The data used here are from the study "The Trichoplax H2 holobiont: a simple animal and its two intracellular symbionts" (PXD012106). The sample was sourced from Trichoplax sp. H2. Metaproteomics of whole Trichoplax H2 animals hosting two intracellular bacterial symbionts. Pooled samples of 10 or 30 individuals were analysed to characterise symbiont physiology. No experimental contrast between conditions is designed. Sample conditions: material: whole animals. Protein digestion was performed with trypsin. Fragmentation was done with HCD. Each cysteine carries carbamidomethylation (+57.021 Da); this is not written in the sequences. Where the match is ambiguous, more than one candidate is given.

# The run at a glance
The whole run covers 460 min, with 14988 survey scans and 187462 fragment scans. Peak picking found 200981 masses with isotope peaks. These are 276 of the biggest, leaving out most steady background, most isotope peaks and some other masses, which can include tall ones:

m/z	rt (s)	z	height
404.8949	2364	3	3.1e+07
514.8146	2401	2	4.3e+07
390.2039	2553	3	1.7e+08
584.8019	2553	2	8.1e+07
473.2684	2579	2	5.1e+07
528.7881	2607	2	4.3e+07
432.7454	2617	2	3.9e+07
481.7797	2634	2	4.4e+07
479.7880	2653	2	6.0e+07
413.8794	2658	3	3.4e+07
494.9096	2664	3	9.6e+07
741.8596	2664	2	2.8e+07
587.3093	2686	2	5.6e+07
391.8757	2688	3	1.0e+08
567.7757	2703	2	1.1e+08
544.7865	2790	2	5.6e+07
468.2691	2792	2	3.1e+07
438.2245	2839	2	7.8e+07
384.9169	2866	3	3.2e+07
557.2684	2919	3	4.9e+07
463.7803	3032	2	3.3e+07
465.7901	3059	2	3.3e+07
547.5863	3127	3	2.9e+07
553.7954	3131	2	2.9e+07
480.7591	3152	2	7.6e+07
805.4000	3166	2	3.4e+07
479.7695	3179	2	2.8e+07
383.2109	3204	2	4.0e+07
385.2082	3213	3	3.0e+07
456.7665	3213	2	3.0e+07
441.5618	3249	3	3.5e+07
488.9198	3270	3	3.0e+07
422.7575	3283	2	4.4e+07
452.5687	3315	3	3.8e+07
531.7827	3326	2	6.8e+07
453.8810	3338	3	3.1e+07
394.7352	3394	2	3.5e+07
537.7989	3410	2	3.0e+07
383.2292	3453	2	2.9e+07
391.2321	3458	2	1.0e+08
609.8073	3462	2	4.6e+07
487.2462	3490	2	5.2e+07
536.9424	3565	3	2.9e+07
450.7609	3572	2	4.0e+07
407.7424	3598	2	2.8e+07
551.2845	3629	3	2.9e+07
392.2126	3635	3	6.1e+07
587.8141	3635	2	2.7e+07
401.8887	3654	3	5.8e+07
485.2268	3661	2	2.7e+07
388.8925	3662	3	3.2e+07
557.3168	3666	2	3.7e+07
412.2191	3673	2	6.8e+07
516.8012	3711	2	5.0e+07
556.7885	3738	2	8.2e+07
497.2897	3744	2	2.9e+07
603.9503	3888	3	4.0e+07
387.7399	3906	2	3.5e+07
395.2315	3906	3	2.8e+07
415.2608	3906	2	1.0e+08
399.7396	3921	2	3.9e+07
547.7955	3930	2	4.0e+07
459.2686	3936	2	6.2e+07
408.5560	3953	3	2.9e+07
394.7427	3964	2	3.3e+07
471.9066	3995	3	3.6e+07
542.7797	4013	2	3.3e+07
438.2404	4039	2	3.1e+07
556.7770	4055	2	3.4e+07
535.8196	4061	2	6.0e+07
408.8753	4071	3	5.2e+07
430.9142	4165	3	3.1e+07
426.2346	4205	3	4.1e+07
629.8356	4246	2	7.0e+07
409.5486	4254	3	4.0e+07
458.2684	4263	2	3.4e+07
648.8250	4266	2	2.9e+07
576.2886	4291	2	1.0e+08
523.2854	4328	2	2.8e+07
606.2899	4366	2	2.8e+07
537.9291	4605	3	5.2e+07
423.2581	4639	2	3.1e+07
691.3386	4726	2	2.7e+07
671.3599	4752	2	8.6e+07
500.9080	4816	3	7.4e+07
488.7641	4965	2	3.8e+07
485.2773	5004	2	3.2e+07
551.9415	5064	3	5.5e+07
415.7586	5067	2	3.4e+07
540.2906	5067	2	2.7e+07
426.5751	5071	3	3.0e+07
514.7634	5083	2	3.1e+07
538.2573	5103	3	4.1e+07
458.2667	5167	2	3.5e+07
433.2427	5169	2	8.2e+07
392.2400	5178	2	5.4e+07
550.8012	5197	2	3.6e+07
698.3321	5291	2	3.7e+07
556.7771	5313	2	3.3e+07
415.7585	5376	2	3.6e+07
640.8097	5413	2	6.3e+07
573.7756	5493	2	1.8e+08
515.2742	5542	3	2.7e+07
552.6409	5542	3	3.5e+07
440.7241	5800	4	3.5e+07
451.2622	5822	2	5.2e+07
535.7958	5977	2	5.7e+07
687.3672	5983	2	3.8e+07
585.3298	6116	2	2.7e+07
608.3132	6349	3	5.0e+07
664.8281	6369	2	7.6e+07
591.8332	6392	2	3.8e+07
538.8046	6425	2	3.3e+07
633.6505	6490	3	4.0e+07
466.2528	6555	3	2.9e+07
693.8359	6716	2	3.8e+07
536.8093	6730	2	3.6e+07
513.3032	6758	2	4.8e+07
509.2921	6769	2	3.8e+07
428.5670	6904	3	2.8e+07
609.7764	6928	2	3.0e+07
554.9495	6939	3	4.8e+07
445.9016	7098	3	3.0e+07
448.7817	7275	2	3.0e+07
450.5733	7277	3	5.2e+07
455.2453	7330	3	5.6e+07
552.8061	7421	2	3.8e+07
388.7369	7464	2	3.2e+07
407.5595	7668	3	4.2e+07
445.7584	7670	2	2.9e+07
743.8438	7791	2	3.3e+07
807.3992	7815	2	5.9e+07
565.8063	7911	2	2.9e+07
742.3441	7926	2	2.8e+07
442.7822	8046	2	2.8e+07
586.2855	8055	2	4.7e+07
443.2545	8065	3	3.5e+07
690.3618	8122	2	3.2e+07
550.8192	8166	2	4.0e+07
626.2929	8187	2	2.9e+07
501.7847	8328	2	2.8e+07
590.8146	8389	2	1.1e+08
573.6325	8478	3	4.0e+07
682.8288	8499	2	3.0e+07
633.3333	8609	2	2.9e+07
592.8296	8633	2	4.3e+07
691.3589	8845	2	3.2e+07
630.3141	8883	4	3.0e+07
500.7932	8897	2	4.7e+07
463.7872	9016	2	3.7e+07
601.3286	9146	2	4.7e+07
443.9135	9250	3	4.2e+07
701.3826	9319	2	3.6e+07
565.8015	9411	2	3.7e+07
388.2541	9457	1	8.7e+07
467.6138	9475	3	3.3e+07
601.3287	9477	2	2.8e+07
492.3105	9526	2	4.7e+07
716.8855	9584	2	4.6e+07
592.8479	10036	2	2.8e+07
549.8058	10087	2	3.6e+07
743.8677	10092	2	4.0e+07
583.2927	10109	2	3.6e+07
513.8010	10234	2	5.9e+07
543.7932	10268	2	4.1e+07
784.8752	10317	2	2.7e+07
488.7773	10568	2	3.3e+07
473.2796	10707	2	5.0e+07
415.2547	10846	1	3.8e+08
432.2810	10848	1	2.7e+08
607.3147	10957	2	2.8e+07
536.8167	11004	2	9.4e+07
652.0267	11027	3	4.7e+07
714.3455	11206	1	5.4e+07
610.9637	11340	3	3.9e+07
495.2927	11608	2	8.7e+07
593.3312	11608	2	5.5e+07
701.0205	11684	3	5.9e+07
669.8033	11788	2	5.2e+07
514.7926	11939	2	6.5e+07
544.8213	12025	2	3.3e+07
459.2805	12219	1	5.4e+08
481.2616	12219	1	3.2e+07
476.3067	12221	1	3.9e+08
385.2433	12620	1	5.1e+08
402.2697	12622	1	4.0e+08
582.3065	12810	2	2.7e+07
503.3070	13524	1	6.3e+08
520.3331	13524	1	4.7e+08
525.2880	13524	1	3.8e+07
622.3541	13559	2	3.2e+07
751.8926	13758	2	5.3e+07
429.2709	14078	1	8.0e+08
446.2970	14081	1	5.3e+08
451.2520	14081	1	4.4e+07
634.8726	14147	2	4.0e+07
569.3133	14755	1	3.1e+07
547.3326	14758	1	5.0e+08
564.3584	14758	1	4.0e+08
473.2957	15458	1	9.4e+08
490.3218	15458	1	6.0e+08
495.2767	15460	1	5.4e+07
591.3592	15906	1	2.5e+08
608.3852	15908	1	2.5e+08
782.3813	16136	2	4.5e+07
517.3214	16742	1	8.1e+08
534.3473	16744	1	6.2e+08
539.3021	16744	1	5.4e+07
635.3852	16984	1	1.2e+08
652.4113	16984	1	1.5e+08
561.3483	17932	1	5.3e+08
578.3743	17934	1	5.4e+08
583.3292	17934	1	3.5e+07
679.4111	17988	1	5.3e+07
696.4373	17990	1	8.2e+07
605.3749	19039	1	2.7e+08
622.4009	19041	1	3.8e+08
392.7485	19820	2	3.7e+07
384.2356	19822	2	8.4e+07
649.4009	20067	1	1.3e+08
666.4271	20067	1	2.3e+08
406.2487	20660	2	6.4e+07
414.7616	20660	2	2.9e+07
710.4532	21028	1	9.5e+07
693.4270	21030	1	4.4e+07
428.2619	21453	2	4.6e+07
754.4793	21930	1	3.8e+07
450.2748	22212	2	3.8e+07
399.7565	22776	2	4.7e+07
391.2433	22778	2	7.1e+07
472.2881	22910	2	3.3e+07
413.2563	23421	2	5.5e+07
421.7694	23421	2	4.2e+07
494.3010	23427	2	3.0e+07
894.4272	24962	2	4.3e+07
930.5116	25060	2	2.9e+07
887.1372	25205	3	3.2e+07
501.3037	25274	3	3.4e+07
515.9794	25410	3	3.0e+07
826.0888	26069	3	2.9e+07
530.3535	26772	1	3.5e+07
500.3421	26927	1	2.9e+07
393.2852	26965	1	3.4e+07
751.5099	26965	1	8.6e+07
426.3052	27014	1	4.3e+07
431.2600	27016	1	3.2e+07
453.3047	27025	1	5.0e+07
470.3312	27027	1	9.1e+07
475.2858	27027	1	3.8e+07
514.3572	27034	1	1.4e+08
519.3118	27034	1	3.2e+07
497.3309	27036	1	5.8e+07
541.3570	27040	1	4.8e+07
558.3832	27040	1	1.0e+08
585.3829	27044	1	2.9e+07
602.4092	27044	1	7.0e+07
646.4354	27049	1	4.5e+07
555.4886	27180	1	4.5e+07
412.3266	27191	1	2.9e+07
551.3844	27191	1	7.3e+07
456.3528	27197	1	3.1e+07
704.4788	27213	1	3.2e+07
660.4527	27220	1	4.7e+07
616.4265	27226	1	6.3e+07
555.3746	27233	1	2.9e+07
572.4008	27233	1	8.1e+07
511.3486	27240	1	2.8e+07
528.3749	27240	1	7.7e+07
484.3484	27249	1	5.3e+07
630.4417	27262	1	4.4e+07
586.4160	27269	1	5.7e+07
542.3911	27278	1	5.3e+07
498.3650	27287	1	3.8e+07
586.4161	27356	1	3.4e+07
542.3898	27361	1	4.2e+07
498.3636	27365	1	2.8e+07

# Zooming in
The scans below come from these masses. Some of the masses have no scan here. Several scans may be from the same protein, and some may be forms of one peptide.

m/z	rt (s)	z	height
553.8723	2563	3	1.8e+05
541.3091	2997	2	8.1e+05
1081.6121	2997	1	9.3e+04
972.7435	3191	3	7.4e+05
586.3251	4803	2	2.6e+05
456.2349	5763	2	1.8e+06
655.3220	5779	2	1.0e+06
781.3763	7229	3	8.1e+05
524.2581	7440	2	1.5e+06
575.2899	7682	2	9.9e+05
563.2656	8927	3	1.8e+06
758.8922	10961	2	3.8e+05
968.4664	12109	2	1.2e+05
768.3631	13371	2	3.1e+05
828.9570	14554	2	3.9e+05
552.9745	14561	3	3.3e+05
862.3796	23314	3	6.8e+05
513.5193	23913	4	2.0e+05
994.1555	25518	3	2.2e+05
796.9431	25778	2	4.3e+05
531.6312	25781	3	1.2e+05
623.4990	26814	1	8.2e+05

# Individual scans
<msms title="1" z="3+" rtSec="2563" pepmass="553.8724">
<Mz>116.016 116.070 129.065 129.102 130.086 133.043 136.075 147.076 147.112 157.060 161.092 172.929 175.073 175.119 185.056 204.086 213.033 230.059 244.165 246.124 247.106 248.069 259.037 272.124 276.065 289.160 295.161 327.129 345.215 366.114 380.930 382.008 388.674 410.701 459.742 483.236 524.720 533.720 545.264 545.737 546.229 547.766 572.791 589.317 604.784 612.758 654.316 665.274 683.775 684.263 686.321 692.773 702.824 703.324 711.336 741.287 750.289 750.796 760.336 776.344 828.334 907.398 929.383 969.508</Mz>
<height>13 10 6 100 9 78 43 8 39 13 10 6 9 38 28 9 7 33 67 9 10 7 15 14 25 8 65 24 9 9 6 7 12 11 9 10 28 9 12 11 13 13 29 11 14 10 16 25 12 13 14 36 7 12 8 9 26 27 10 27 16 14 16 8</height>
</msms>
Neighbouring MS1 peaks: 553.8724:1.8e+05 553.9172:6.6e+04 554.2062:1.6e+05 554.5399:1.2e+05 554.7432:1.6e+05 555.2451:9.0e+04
Peak assignments: 147.11: y1 +K, 244.17: y2 +P, 345.22: y3 +T, 665.27: y5 +CC, 828.33: y6 +Y, 929.38: y7 +T, 533.72: y8^2+ +H, 612.76: y10^2+ +GT, 692.77: y11^2+ +C, 750.29: y12^2+ +D, 276.07: b2 +CD, 366.11: b6^2+, 129.10: y1-18, 130.09: y1-17, 524.72: y8-18^2+, 683.78: y11-18^2+, 684.26: y11-17^2+, 741.29: y12-18^2+, 133.04: a1, 248.07: a2, 136.08: Imm-Y, 750.80: y12^2+ isotope
Suggested sequence: CDCGTHTYCCTPK (confident, 99%)
From: Bromodomain adjacent to zinc finger domain protein 2B (TRIADDRAFT_53787, B3RQ60, Trichoplax adhaerens)

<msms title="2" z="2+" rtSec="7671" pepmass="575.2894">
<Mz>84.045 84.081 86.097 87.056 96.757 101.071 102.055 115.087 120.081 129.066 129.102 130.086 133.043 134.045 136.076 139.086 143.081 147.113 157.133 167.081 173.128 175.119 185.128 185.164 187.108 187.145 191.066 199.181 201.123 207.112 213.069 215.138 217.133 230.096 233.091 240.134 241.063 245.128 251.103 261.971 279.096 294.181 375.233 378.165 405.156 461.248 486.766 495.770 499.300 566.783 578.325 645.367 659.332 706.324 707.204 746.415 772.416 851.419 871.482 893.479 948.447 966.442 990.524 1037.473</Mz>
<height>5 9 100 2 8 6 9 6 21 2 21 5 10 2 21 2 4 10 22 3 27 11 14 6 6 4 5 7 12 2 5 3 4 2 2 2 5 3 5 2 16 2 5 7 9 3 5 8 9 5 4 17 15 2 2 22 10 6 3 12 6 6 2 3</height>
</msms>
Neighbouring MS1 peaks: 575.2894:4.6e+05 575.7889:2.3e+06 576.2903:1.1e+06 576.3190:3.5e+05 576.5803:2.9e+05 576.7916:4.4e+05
Peak assignments: 175.12: y1 +R, 499.30: y4 +PVQ, 659.33: y5 +C, 772.42: y6 +I, 871.48: y7 +V, 279.10: b2 +YD, 378.17: b3 +V, 251.10: a2, 566.78: precursor-17^2+, 84.05: Imm-Q-17, 86.10: Imm-L/I, 101.07: Imm-Q, 133.04: Imm-C(cam), 136.08: Imm-Y, 134.05: Imm-C(cam) isotope
Suggested sequence: YDVICPVQR (confident, 99%)
From: Proline iminopeptidase (TRIADDRAFT_27689, B3S1Y9, Trichoplax adhaerens)

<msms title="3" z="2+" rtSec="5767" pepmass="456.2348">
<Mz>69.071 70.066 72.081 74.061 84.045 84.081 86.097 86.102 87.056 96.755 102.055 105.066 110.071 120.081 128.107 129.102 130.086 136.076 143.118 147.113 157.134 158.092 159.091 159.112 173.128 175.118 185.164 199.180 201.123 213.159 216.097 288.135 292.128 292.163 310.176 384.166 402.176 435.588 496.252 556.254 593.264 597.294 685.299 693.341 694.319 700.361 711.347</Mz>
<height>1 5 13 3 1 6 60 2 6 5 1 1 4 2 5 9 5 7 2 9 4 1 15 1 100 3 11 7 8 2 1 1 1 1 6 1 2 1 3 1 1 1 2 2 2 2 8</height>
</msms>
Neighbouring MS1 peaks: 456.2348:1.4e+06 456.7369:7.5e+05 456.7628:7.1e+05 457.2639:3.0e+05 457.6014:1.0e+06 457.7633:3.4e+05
Peak assignments: 147.11: y1 +K, 310.18: y2 +Y, 496.25: y3 +W, 597.29: y4 +T, 711.35: y5 +N, 201.12: b2 +SI, 129.10: y1-18, 130.09: y1-17, 292.16: y2-18, 693.34: y5-18, 694.32: y5-17, 173.13: a2, 216.10: int NT, 288.14: int TW, 384.17: int NTW-18, 402.18: int NTW, 74.06: Imm-T, 84.08: Imm-K-17, 86.10: Imm-L/I, 87.06: Imm-N, 136.08: Imm-Y, 159.09: Imm-W
Suggested sequence: SINTWYK (confident, 99%)
From: Peripheral-type benzodiazepine receptor (TRIADDRAFT_63738, B3RRN2, Trichoplax adhaerens)

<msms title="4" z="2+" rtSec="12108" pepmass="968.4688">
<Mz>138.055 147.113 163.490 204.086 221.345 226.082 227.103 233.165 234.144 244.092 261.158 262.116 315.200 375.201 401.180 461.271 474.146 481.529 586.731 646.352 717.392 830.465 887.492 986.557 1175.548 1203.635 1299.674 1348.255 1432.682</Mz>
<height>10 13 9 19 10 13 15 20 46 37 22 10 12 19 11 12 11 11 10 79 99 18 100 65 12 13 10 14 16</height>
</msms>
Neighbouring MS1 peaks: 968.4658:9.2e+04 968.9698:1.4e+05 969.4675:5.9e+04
Peak assignments: 147.11: y1 +K, 234.14: y2 +S, 461.27: y4 +NL, 646.35: y6 +GQ, 717.39: y7 +A, 830.47: y8 +I, 887.49: y9 +G, 986.56: y10 +V, 1432.68: y14, 261.16: b2 +LF, 375.20: b3 +N, 1299.67: y13-18, 233.17: a2, 226.08: int NE-18, 244.09: int NE, 262.12: int FN, 474.15: int NEDD
Suggested sequence: LFNEDDSEVGIAGQNLSK (confident, 99%)
From: Bromodomain adjacent to zinc finger domain protein 2B (TRIADDRAFT_53787, B3RQ60, Trichoplax adhaerens)

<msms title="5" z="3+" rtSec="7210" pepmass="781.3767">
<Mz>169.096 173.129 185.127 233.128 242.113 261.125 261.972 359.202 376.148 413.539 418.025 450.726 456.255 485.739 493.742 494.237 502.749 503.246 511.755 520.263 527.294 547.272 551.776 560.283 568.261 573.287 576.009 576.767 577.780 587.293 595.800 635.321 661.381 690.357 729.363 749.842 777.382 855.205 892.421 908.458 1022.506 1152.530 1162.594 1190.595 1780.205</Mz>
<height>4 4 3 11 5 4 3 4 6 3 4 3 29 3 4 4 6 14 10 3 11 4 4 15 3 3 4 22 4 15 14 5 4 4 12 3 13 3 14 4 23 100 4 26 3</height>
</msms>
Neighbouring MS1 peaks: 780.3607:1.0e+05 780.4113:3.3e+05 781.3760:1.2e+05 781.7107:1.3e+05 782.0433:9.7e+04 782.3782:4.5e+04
Peak assignments: no ion series assigned
Suggested sequence: unidentified

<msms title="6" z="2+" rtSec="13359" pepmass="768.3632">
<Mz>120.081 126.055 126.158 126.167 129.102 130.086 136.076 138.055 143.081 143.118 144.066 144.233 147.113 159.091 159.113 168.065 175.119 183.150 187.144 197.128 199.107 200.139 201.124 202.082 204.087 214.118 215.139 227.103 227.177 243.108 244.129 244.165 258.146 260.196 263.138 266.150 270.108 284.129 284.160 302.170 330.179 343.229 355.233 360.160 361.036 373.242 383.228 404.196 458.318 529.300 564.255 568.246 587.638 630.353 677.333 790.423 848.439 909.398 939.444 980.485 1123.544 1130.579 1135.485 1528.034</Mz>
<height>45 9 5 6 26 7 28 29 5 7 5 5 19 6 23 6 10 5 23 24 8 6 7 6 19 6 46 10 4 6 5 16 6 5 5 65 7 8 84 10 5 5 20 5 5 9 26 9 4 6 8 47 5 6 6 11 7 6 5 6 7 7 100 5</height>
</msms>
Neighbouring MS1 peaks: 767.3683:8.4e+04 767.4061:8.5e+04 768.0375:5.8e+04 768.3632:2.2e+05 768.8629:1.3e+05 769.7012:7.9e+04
Peak assignments: 147.11: y1 +K, 244.17: y2 +P, 404.20: y3 +C, 909.40: y7, 1135.49: y9 +PE, 568.25: y9^2+, 215.14: b2 +LT, 302.17: b3 +S, 129.10: y1-18, 130.09: y1-17, 197.13: b2-18, 284.16: b3-18, 383.23: b4-18, 187.14: a2, 199.11: int PE-28, 227.10: int PE, 120.08: Imm-F, 159.09: Imm-W
Suggested sequence: LTSVPEGDWFCPK (confident, 98%)
From: Bromodomain adjacent to zinc finger domain protein 2B (TRIADDRAFT_53787, B3RQ60, Trichoplax adhaerens)

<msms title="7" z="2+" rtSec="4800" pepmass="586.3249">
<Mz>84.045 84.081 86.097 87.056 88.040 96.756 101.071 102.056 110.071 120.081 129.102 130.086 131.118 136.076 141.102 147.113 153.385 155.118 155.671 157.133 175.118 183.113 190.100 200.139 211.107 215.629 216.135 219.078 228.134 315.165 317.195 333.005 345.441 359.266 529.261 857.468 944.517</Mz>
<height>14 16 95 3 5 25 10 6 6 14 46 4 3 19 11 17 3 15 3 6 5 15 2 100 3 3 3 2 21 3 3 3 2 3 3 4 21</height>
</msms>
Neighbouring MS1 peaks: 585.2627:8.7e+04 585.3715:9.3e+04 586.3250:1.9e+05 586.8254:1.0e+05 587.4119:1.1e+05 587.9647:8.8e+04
Peak assignments: 147.11: y1 +K, 359.27: y3 +VL, 944.52: y9, 228.13: b2 +NI, 315.17: b3 +S, 129.10: y1-18, 130.09: y1-17, 211.11: b2-17, 87.06: a1, 200.14: a2, 84.08: Imm-K-17, 86.10: Imm-L/I
Suggested sequence: NISGNNNVVLK (tentative, 50%)
From: a variant or close relative of Retinol dehydrogenase 14 (TRIADDRAFT_57289, B3RZ12, Trichoplax adhaerens), if the peptide is right

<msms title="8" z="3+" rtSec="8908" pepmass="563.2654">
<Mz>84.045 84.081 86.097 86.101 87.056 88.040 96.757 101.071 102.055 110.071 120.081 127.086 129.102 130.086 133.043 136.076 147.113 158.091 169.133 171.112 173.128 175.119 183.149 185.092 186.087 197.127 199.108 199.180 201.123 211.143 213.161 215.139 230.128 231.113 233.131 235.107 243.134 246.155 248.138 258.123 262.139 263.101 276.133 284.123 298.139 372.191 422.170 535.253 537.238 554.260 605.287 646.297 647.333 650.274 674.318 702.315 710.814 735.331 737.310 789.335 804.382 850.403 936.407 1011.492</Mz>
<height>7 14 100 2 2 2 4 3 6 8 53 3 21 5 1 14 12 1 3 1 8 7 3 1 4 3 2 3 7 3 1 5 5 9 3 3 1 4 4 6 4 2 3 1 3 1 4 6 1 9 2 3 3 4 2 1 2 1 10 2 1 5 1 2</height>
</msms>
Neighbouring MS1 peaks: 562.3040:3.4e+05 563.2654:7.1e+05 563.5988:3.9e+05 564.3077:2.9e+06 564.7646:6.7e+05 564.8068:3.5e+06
Peak assignments: 175.12: y1 +R, 246.16: y2 +A, 674.32: y6, 789.34: y7 +D, 936.41: y8 +F, 537.24: y9^2+ +H, 646.30: y11^2+ +AF, 710.81: y12^2+ +E, 171.11: b2 +IG, 158.09: y1-17, 186.09: int QG, 235.11: int FD-28, 263.10: int FD, 284.12: int GPE, 298.14: int PEA, 84.05: Imm-E-18, 86.10: Imm-L/I, 87.06: Imm-N, 88.04: Imm-D, 101.07: Imm-Q, 102.06: Imm-E, 110.07: Imm-H, 120.08: Imm-F
Suggested sequence: IGPEAFHFDQGNEAR (confident, 99%)
From: alpha-1,2-Mannosidase (TRIADDRAFT_25192, B3RY16, Trichoplax adhaerens)

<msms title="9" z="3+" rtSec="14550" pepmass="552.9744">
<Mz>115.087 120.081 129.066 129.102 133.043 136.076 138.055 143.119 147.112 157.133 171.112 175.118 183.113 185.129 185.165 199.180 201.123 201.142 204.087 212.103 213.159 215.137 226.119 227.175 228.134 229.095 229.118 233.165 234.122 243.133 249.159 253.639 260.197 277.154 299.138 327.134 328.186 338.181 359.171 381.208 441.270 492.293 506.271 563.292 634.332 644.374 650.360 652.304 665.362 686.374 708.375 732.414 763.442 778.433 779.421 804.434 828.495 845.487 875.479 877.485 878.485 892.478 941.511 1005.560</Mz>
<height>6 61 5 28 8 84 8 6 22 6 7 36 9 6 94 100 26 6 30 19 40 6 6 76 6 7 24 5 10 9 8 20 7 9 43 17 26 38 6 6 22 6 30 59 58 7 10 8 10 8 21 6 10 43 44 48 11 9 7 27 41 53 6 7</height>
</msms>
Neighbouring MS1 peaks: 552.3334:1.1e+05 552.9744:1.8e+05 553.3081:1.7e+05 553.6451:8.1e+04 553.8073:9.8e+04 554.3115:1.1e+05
Peak assignments: 175.12: y1 +R, 338.18: y2 +Y, 506.27: y4 +PA, 253.64: y4^2+, 563.29: y5 +G, 634.33: y6 +A, 804.43: y8 +GL, 875.48: y9 +A, 665.36: y13^2+, 229.12: b2 +LD, 328.19: b3 +V, 441.27: b4 +L, 892.48: b9-18, 201.12: a2, 226.12: int AGP, 136.08: Imm-Y
Suggested sequence: LDVLINNAGLAGPAYR (confident, 99%)
From: Retinol dehydrogenase 14 (TRIADDRAFT_57289, B3RZ12, Trichoplax adhaerens)

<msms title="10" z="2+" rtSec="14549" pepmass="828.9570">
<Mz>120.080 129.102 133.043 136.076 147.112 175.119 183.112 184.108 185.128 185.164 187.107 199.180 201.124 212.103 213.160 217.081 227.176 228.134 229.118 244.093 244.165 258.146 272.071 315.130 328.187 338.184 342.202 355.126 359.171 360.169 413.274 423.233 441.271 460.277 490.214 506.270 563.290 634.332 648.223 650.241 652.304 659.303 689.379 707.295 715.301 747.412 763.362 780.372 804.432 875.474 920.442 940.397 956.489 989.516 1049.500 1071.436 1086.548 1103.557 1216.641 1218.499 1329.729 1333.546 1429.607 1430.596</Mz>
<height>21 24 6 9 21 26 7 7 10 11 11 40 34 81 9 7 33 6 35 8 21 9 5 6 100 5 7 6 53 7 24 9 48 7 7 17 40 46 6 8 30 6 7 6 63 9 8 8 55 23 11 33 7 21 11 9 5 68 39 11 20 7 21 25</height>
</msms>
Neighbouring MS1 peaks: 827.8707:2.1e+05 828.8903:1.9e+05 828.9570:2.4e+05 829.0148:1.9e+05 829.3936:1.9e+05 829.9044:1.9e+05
The same neutral mass as scan 9, at another charge and at about the same time. Shared peaks include scan 9's b4, y1, y2, y4, y5, y6, y8 and y9.
Peak assignments: 175.12: y1 +R, 338.18: y2 +Y, 506.27: y4 +PA, 563.29: y5 +G, 634.33: y6 +A, 747.41: y7 +L, 804.43: y8 +G, 875.47: y9 +A, 989.52: y10 +N, 1103.56: y11 +N, 1216.64: y12 +I, 1329.73: y13 +L, 229.12: b2 +LD, 328.19: b3 +V, 441.27: b4 +L, 201.12: a2, 413.27: a4, 185.13: int LA, 185.16: int VL-28, 199.18: int LI-28, 213.16: int VL, 227.18: int LI, 228.13: int IN, 136.08: Imm-Y
Suggested sequence: LDVLINNAGLAGPAYR (confident, 99%)
From: Retinol dehydrogenase 14 (TRIADDRAFT_57289, B3RZ12, Trichoplax adhaerens)

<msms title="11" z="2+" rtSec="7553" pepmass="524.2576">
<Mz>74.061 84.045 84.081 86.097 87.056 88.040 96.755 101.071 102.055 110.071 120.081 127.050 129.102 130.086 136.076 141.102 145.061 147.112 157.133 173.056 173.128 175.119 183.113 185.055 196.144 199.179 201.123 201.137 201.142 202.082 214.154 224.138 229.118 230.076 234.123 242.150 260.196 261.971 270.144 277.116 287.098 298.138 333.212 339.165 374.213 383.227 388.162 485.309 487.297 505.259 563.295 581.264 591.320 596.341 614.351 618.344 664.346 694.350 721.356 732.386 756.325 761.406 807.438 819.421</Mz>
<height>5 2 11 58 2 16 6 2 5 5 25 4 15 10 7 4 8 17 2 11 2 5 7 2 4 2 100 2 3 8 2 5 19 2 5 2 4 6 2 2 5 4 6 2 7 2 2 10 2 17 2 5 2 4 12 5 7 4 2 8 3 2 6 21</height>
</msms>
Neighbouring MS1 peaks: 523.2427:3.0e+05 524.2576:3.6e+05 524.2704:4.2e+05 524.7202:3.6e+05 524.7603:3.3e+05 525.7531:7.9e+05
Peak assignments: 147.11: y1 +K, 260.20: y2 +L, 485.31: y5 +GPA, 614.35: y6 +E, 173.06: b2 +DG, 230.08: b3 +G, 287.10: b4 +G, 129.10: y1-18, 130.09: y1-17, 596.34: y6-18, 88.04: a1, 145.06: a2, 202.08: a3, 84.05: Imm-E-18, 84.08: Imm-K-17, 86.10: Imm-L/I, 102.06: Imm-E, 120.08: Imm-F
Suggested sequence: DGGGFEGPALK (confident, 99%)
From: Peripheral-type benzodiazepine receptor (TRIADDRAFT_63738, B3RRN2, Trichoplax adhaerens)

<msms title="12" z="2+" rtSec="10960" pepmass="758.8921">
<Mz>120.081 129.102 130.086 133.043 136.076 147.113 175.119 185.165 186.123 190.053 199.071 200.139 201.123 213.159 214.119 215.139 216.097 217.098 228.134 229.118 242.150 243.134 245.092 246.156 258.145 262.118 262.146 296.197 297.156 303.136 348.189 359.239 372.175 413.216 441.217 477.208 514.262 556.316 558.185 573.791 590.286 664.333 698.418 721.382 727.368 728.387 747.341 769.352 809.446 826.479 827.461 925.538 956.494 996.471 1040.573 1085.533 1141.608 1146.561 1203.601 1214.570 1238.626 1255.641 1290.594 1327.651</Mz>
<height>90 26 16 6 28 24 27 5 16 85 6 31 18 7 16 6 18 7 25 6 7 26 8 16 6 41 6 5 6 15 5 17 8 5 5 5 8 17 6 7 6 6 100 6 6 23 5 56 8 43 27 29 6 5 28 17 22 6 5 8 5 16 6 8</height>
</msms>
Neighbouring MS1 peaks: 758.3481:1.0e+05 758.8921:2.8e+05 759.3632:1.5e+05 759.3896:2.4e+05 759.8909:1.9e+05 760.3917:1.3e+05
Peak assignments: 175.12: y1 +R, 246.16: y2 +A, 359.24: y3 +I, 698.42: y6 +PLE, 826.48: y7 +Q, 925.54: y8 +V, 1040.57: y9 +D, 1141.61: y10 +T, 262.12: b2 +FN, 477.21: b4 +NT, 809.45: y7-17, 1238.63: y11-17, 245.09: b2-17, 200.14: int VQ-28, 215.14: int LE-28, 216.10: int NT, 228.13: int VQ, 243.13: int LE, 120.08: Imm-F
Suggested sequence: FNNTDVQPLEIAR (confident, 99%)
From: Bromodomain adjacent to zinc finger domain protein 2B (TRIADDRAFT_53787, B3RQ60, Trichoplax adhaerens)

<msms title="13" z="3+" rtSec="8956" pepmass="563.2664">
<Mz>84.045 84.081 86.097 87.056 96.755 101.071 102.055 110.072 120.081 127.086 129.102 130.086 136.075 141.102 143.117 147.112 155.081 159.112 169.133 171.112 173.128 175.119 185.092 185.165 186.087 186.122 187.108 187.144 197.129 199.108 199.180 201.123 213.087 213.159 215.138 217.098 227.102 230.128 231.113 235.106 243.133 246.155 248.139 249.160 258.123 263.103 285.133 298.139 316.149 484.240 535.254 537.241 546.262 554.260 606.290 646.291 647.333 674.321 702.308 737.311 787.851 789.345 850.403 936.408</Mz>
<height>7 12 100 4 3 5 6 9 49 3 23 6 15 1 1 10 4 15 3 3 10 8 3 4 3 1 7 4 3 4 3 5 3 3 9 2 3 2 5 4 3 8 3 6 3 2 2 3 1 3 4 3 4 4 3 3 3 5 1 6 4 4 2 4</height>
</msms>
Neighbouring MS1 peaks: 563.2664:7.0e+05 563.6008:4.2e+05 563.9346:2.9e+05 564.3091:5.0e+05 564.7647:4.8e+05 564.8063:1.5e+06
Same precursor as scan 8. Recurring here: scan 8's b2, y1, y2, y6, y7, y8, y9^2+ and y11^2+.
Peak assignments: 175.12: y1 +R, 246.16: y2 +A, 546.26: y5 +GNE, 674.32: y6 +Q, 789.35: y7 +D, 936.41: y8 +F, 537.24: y9^2+ +H, 646.29: y11^2+ +AF, 787.85: y14^2+ +GPE, 171.11: b2 +IG, 702.31: y12-17^2+, 143.12: a2, 127.09: int GP-28, 155.08: int GP, 186.09: int QG, 199.11: int PE-28, 227.10: int PE, 235.11: int FD-28, 263.10: int FD, 285.13: int FH, 298.14: int PEA, 84.05: Imm-E-18, 86.10: Imm-L/I, 87.06: Imm-N, 101.07: Imm-Q, 102.06: Imm-E, 110.07: Imm-H, 120.08: Imm-F
Suggested sequence: IGPEAFHFDQGNEAR (confident, 99%)
From: alpha-1,2-Mannosidase (TRIADDRAFT_25192, B3RY16, Trichoplax adhaerens)

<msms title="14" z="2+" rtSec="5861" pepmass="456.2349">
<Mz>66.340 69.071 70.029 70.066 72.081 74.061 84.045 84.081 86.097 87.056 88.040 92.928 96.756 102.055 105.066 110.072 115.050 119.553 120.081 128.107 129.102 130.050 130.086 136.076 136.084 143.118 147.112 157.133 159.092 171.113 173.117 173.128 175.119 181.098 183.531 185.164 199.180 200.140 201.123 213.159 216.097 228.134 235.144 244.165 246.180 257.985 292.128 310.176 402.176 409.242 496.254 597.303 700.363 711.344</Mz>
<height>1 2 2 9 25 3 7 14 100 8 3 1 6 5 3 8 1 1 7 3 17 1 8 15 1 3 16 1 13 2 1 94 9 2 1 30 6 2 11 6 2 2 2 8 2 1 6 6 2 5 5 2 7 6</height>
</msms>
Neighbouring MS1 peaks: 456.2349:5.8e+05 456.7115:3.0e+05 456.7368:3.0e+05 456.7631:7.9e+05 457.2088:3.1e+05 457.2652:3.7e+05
Same precursor as scan 3, but 2 min later. Shared peaks include that scan's b2, y1, y2, y3, y4 and y5.
Peak assignments: 147.11: y1 +K, 310.18: y2 +Y, 496.25: y3 +W, 597.30: y4 +T, 711.34: y5 +N, 201.12: b2 +SI, 129.10: y1-18, 130.09: y1-17, 173.13: a2, 200.14: int IN-28, 216.10: int NT, 228.13: int IN, 402.18: int NTW, 74.06: Imm-T, 84.08: Imm-K-17, 86.10: Imm-L/I, 87.06: Imm-N, 136.08: Imm-Y, 159.09: Imm-W
Suggested sequence: SINTWYK (confident, 99%)
From: Peripheral-type benzodiazepine receptor (TRIADDRAFT_63738, B3RRN2, Trichoplax adhaerens)

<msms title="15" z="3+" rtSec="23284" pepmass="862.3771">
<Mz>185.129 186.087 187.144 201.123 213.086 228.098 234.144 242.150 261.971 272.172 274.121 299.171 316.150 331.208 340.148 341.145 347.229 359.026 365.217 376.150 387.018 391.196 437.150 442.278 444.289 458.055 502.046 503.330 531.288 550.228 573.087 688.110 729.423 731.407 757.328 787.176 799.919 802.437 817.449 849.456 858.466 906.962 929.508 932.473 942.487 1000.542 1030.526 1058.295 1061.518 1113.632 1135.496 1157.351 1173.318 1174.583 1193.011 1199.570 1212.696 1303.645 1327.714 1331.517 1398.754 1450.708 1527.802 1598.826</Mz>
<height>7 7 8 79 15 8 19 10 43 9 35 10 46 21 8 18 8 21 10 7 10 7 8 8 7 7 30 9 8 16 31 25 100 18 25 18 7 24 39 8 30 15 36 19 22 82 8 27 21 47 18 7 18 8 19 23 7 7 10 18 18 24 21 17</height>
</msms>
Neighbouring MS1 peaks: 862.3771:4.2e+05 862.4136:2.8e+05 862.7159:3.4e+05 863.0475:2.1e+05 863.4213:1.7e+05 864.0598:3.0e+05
Peak assignments: no ion series assigned
Suggested sequence: no peptide assigned

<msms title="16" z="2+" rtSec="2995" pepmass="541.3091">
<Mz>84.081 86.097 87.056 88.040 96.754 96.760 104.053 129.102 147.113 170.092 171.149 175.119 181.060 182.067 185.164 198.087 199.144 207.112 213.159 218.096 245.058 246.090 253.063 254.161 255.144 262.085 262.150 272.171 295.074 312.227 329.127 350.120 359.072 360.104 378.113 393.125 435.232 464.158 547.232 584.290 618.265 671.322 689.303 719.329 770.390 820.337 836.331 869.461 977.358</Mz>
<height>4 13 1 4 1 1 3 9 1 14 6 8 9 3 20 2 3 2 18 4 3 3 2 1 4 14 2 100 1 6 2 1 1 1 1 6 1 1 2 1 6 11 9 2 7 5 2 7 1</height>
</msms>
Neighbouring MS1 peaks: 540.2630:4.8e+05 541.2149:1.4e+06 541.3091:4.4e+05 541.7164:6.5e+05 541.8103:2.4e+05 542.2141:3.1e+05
Peak assignments: 175.12: y1 +R, 584.29: y5, 671.32: y6 +S, 770.39: y7 +V, 869.46: y8 +V, 435.23: y8^2+, 213.16: b2 +IV, 312.23: b3 +V, 185.16: a2, 86.10: Imm-L/I, 87.06: Imm-N
Suggested sequence: IVVVSSNAHR (confident, 99%)
From: Retinol dehydrogenase 14 (TRIADDRAFT_57289, B3RZ12, Trichoplax adhaerens)
Likely co-fragmented peptide: NM(ox)MAACDPR (2+, m/z 541.22): 262.09: b2, 272.17: y2, 393.13: b3, 547.23: y4, 618.27: y5, 689.30: y6

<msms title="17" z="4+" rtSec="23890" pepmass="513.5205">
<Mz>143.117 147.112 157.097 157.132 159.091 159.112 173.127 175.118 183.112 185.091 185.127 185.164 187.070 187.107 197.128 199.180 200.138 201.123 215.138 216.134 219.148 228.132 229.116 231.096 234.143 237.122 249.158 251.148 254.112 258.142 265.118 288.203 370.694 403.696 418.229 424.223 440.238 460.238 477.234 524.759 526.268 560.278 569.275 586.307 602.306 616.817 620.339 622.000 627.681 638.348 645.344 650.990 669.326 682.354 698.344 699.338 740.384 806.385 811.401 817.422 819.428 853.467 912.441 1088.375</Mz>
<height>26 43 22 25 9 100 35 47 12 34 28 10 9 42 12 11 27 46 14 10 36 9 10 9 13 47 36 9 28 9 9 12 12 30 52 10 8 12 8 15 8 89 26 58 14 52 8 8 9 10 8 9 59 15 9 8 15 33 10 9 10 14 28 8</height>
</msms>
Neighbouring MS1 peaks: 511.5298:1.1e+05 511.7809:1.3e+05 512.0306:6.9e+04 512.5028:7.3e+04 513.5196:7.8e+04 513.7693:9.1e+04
Peak assignments: 147.11: y1 +K, 234.14: y2 +S, 418.23: y4 +PS, 669.33: y7 +GGH, 806.39: y8 +H, 403.70: y8^2+, 460.24: y9^2+ +L, 524.76: y10^2+ +E, 560.28: y11^2+ +A, 616.82: y12^2+ +L, 698.34: y13^2+ +Y, 185.09: b2 +SP, 817.42: b16^2+, 216.13: y2-18, 254.11: b3-18, 638.35: b7-18, 157.10: a2, 258.14: int SLG, 477.23: int YLAE
Suggested sequence: SPSLGLTYLAELHGGHPSSK (confident, 99%)
From: alpha-1,2-Mannosidase (TRIADDRAFT_25192, B3RY16, Trichoplax adhaerens)

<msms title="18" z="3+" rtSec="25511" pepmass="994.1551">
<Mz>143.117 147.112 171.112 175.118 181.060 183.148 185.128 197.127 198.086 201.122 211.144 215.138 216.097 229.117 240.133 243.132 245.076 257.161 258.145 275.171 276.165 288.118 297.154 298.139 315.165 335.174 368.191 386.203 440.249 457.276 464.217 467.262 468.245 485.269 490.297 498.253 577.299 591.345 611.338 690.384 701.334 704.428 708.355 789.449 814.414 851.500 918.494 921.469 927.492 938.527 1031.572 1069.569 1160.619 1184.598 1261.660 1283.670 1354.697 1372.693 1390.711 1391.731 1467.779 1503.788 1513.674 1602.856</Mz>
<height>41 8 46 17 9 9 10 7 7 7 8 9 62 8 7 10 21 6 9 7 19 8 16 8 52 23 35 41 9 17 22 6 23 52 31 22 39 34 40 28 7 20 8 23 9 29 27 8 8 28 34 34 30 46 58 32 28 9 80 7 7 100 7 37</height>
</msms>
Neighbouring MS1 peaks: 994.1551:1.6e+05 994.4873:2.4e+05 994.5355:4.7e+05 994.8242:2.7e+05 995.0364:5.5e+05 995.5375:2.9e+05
Peak assignments: 175.12: y1 +R, 276.17: y2 +T, 490.30: y4 +TL, 591.35: y5 +T, 704.43: y6 +L, 851.50: y7 +F, 938.53: y8 +S, 1069.57: y9 +M, 1184.60: y10 +D, 1283.67: y11 +V, 1354.70: y12 +A, 1467.78: y13 +I, 288.12: b3 +TAD, 498.25: b5 +PI, 611.34: b6 +L, 1513.67: b14, 708.36: b7-17
Suggested sequence: TADPILNDSNVEDEIAVDMSFLTTLTR (confident, 99%)
From: Bromodomain adjacent to zinc finger domain protein 2B (TRIADDRAFT_53787, B3RQ60, Trichoplax adhaerens)

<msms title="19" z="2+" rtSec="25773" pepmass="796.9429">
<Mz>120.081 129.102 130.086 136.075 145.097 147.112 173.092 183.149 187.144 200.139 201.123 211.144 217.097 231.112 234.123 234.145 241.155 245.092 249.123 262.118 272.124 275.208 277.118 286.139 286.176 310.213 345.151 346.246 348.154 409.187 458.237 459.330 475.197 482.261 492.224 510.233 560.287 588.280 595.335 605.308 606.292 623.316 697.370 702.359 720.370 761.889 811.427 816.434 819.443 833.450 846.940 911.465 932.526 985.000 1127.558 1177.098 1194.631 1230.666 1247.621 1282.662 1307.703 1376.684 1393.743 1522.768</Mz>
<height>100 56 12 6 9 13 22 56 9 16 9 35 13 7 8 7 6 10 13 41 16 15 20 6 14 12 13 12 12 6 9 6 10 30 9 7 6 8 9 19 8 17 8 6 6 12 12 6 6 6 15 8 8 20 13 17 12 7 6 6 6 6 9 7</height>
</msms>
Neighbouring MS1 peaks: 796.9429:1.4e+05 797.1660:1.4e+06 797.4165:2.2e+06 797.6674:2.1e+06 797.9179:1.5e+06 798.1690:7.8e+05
Peak assignments: 147.11: y1 +K, 234.15: y2 +S, 819.44: y7, 932.53: y8 +L, 1194.63: y10 +DF, 1307.70: y11 +L, 173.09: b2 +TA, 286.18: b3 +L, 129.10: y1-18, 130.09: y1-17, 145.10: a2, 120.08: Imm-F
Suggested sequence: TALLDFLETLIESK (confident, 99%)
From: D-2-hydroxyglutarate dehydrogenase, mitochondrial (TRIADDRAFT_60696, B3S947, Trichoplax adhaerens)
Likely co-fragmented peptide: FNFTLPIVGDIFEAVEYVEEREEIAKK (4+, m/z 797.17): 262.12: b2, 275.21: y2, 346.25: y3, 409.19: b3, 459.33: y4, 510.23: b4, 623.32: b5, 720.37: b6, 833.45: b7, 1230.67: y10, 1522.77: y12

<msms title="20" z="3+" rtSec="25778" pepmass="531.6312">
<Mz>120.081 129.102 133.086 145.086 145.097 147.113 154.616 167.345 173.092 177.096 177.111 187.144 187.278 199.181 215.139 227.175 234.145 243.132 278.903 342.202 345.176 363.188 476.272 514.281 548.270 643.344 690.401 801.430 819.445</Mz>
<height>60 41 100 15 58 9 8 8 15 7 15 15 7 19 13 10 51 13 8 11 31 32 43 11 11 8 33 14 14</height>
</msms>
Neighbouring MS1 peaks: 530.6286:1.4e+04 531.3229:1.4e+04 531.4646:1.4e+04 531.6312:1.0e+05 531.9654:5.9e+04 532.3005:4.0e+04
Same neutral mass as scan 19, in a different charge state and at about the same time. Recurring here: that scan's b2, y1, y2 and y7.
Peak assignments: 147.11: y1 +K, 234.15: y2 +S, 363.19: y3 +E, 476.27: y4 +I, 690.40: y6 +TL, 819.45: y7 +E, 173.09: b2 +TA, 514.28: b5 +LLD, 129.10: y1-18, 345.18: y3-18, 801.43: y7-18, 643.34: b6-18, 145.10: a2, 187.14: int TL-28, 199.18: int LL-28, 215.14: int TL, 227.18: int LL, 243.13: int LE, 342.20: int LLD, 120.08: Imm-F
Suggested sequence: TALLDFLETLIESK (confident, 99%)
From: D-2-hydroxyglutarate dehydrogenase, mitochondrial (TRIADDRAFT_60696, B3S947, Trichoplax adhaerens)

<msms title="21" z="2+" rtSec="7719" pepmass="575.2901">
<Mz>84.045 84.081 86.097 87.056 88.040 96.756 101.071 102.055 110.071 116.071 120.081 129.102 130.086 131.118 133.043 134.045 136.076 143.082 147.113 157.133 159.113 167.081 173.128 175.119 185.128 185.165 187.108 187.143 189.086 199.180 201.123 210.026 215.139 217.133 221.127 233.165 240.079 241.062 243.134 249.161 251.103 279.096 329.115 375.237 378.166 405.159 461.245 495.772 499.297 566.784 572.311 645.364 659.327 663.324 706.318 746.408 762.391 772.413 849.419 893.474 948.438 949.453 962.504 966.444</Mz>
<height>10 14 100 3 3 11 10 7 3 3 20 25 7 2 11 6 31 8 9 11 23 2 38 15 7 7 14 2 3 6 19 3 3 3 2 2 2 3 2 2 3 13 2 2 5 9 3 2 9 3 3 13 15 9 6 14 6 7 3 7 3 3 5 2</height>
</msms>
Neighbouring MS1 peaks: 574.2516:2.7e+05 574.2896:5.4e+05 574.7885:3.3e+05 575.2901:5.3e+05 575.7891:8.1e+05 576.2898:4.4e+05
Same precursor as scan 2. The peaks in common include that scan's b2, b3, y1, y4, y5 and y6.
Peak assignments: 175.12: y1 +R, 499.30: y4 +PVQ, 659.33: y5 +C, 772.41: y6 +I, 279.10: b2 +YD, 378.17: b3 +V, 251.10: a2, 84.05: Imm-Q-17, 86.10: Imm-L/I, 88.04: Imm-D, 101.07: Imm-Q, 133.04: Imm-C(cam), 136.08: Imm-Y
Suggested sequence: YDVICPVQR (confident, 98%)
From: Proline iminopeptidase (TRIADDRAFT_27689, B3S1Y9, Trichoplax adhaerens)

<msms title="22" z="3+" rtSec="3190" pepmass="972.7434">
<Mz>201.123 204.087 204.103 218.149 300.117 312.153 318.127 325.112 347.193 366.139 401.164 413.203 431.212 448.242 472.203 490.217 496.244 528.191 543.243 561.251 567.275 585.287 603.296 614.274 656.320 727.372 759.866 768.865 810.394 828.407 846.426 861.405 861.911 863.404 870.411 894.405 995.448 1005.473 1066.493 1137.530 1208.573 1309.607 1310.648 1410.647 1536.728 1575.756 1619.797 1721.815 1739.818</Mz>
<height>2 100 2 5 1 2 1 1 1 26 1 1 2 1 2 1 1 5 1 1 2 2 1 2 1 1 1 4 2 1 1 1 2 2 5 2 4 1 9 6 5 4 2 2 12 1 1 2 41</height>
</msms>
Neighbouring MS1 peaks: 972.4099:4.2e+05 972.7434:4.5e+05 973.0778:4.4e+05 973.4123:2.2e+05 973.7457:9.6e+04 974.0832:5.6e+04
Peak assignments: 218.15: y2 +AK, 347.19: y3 +E, 448.24: y4 +T, 863.40: y8, 1005.47: y10 +AA, 201.12: b2 +IS, 431.21: b4 +ET, 603.30: b6 +TA, 846.43: b9 +AAT, 312.15: b3-18, 413.20: b4-18, 585.29: b6-18, 656.32: b7-18, 727.37: b8-18, 828.41: b9-18, 204.09: HexNAc oxonium, 366.14: HexHexNAc oxonium, 528.19: Hex2HexNAc oxonium, 768.87: Y0^2+, 870.41: Y1^2+, 1536.73: Y0, 1739.82: Y1, 300.12: int SET-18, 318.13: int SET
Suggested sequence: ISETTAAATN(HexNAc2Hex6)ETEAK with an M+1 precursor (fairly confident, 90%)
From: Retinol dehydrogenase 14 (TRIADDRAFT_57289, B3RZ12, Trichoplax adhaerens)

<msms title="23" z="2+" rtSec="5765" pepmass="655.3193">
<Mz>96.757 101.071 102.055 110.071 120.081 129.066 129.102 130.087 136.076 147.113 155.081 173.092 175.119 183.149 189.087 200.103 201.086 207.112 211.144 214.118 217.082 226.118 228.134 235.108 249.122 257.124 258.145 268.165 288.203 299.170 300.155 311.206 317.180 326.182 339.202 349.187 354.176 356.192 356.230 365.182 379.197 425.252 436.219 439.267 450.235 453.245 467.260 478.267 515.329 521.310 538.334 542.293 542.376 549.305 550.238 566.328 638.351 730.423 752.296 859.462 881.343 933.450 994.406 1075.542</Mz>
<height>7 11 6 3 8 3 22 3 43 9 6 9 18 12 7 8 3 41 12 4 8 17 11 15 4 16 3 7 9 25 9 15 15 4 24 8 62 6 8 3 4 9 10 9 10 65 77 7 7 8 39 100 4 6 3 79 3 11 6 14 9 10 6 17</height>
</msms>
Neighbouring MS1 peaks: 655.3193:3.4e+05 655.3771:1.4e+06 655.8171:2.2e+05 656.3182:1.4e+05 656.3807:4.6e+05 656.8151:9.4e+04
Peak assignments: 175.12: y1 +R, 288.20: y2 +I, 515.33: y4 +NL, 730.42: y6 +SQ, 859.46: y7 +E, 1075.54: y9 +SE, 235.11: b2 +AY, 207.11: a2, 101.07: Imm-Q, 102.06: Imm-E, 136.08: Imm-Y
Suggested sequence: AYSEESQNLIR (fairly confident, 90%)
From: Expressed protein (TRIADDRAFT_64012, B3RZH5, Trichoplax adhaerens)

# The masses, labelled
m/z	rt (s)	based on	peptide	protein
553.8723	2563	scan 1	CDCGTHTYCCTPK	Bromodomain adjacent to zinc finger domain protein 2B (B3RQ60)
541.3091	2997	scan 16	IVVVSSNAHR	Retinol dehydrogenase 14 (B3RZ12)
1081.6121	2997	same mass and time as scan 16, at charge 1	IVVVSSNAHR	Retinol dehydrogenase 14 (B3RZ12)
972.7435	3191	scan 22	ISETTAAATN(HexNAc2Hex6)ETEAK with an M+1 precursor	Retinol dehydrogenase 14 (B3RZ12)
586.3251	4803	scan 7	NISGNNNVVLK (uncertain)	a variant or close relative of Retinol dehydrogenase 14 (B3RZ12), if the peptide is right
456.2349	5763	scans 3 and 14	SINTWYK	Peripheral-type benzodiazepine receptor (B3RRN2)
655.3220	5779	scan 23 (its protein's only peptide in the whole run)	AYSEESQNLIR	Expressed protein (B3RZH5) (rests on one peptide)
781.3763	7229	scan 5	unlabelled	-
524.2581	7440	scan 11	DGGGFEGPALK	Peripheral-type benzodiazepine receptor (B3RRN2)
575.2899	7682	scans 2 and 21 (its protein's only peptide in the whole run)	YDVICPVQR	Proline iminopeptidase (B3S1Y9) (rests on one peptide)
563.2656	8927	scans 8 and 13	IGPEAFHFDQGNEAR	alpha-1,2-Mannosidase (B3RY16)
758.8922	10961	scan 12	FNNTDVQPLEIAR	Bromodomain adjacent to zinc finger domain protein 2B (B3RQ60)
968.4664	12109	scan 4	LFNEDDSEVGIAGQNLSK	Bromodomain adjacent to zinc finger domain protein 2B (B3RQ60)
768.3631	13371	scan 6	LTSVPEGDWFCPK	Bromodomain adjacent to zinc finger domain protein 2B (B3RQ60)
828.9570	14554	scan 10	LDVLINNAGLAGPAYR	Retinol dehydrogenase 14 (B3RZ12)
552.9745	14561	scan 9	LDVLINNAGLAGPAYR	Retinol dehydrogenase 14 (B3RZ12)
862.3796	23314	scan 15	unlabelled	-
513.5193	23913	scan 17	SPSLGLTYLAELHGGHPSSK	alpha-1,2-Mannosidase (B3RY16)
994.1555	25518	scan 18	TADPILNDSNVEDEIAVDMSFLTTLTR	Bromodomain adjacent to zinc finger domain protein 2B (B3RQ60)
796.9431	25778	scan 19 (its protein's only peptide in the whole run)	TALLDFLETLIESK	D-2-hydroxyglutarate dehydrogenase, mitochondrial (B3S947) (rests on one peptide)
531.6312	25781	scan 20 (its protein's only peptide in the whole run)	TALLDFLETLIESK	D-2-hydroxyglutarate dehydrogenase, mitochondrial (B3S947) (rests on one peptide)
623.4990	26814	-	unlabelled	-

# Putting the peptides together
- Scans 1, 4, 6, 12 and 18: 5 peptides of Bromodomain adjacent to zinc finger domain protein 2B (TRIADDRAFT_53787, B3RQ60, Trichoplax adhaerens). These scans cover residues 1306-1332, 1547-1559, 1649-1674 and 1836-1853 of its 1866 residues.
- Scans 3, 11 and 14: 2 peptides of Peripheral-type benzodiazepine receptor (TRIADDRAFT_63738, B3RRN2, Trichoplax adhaerens). These scans cover residues 28-34 and 69-79 of its 166 residues.
- Scans 8, 13 and 17: 2 peptides of alpha-1,2-Mannosidase (TRIADDRAFT_25192, B3RY16, Trichoplax adhaerens). These scans cover residues 251-270 and 320-334 of its 443 residues.
- Scans 9, 10, 16 and 22: 3 peptides of Retinol dehydrogenase 14 (TRIADDRAFT_57289, B3RZ12, Trichoplax adhaerens). These scans cover residues 114-129, 166-175 and 292-306 of its 320 residues. Scan 7 may belong here too.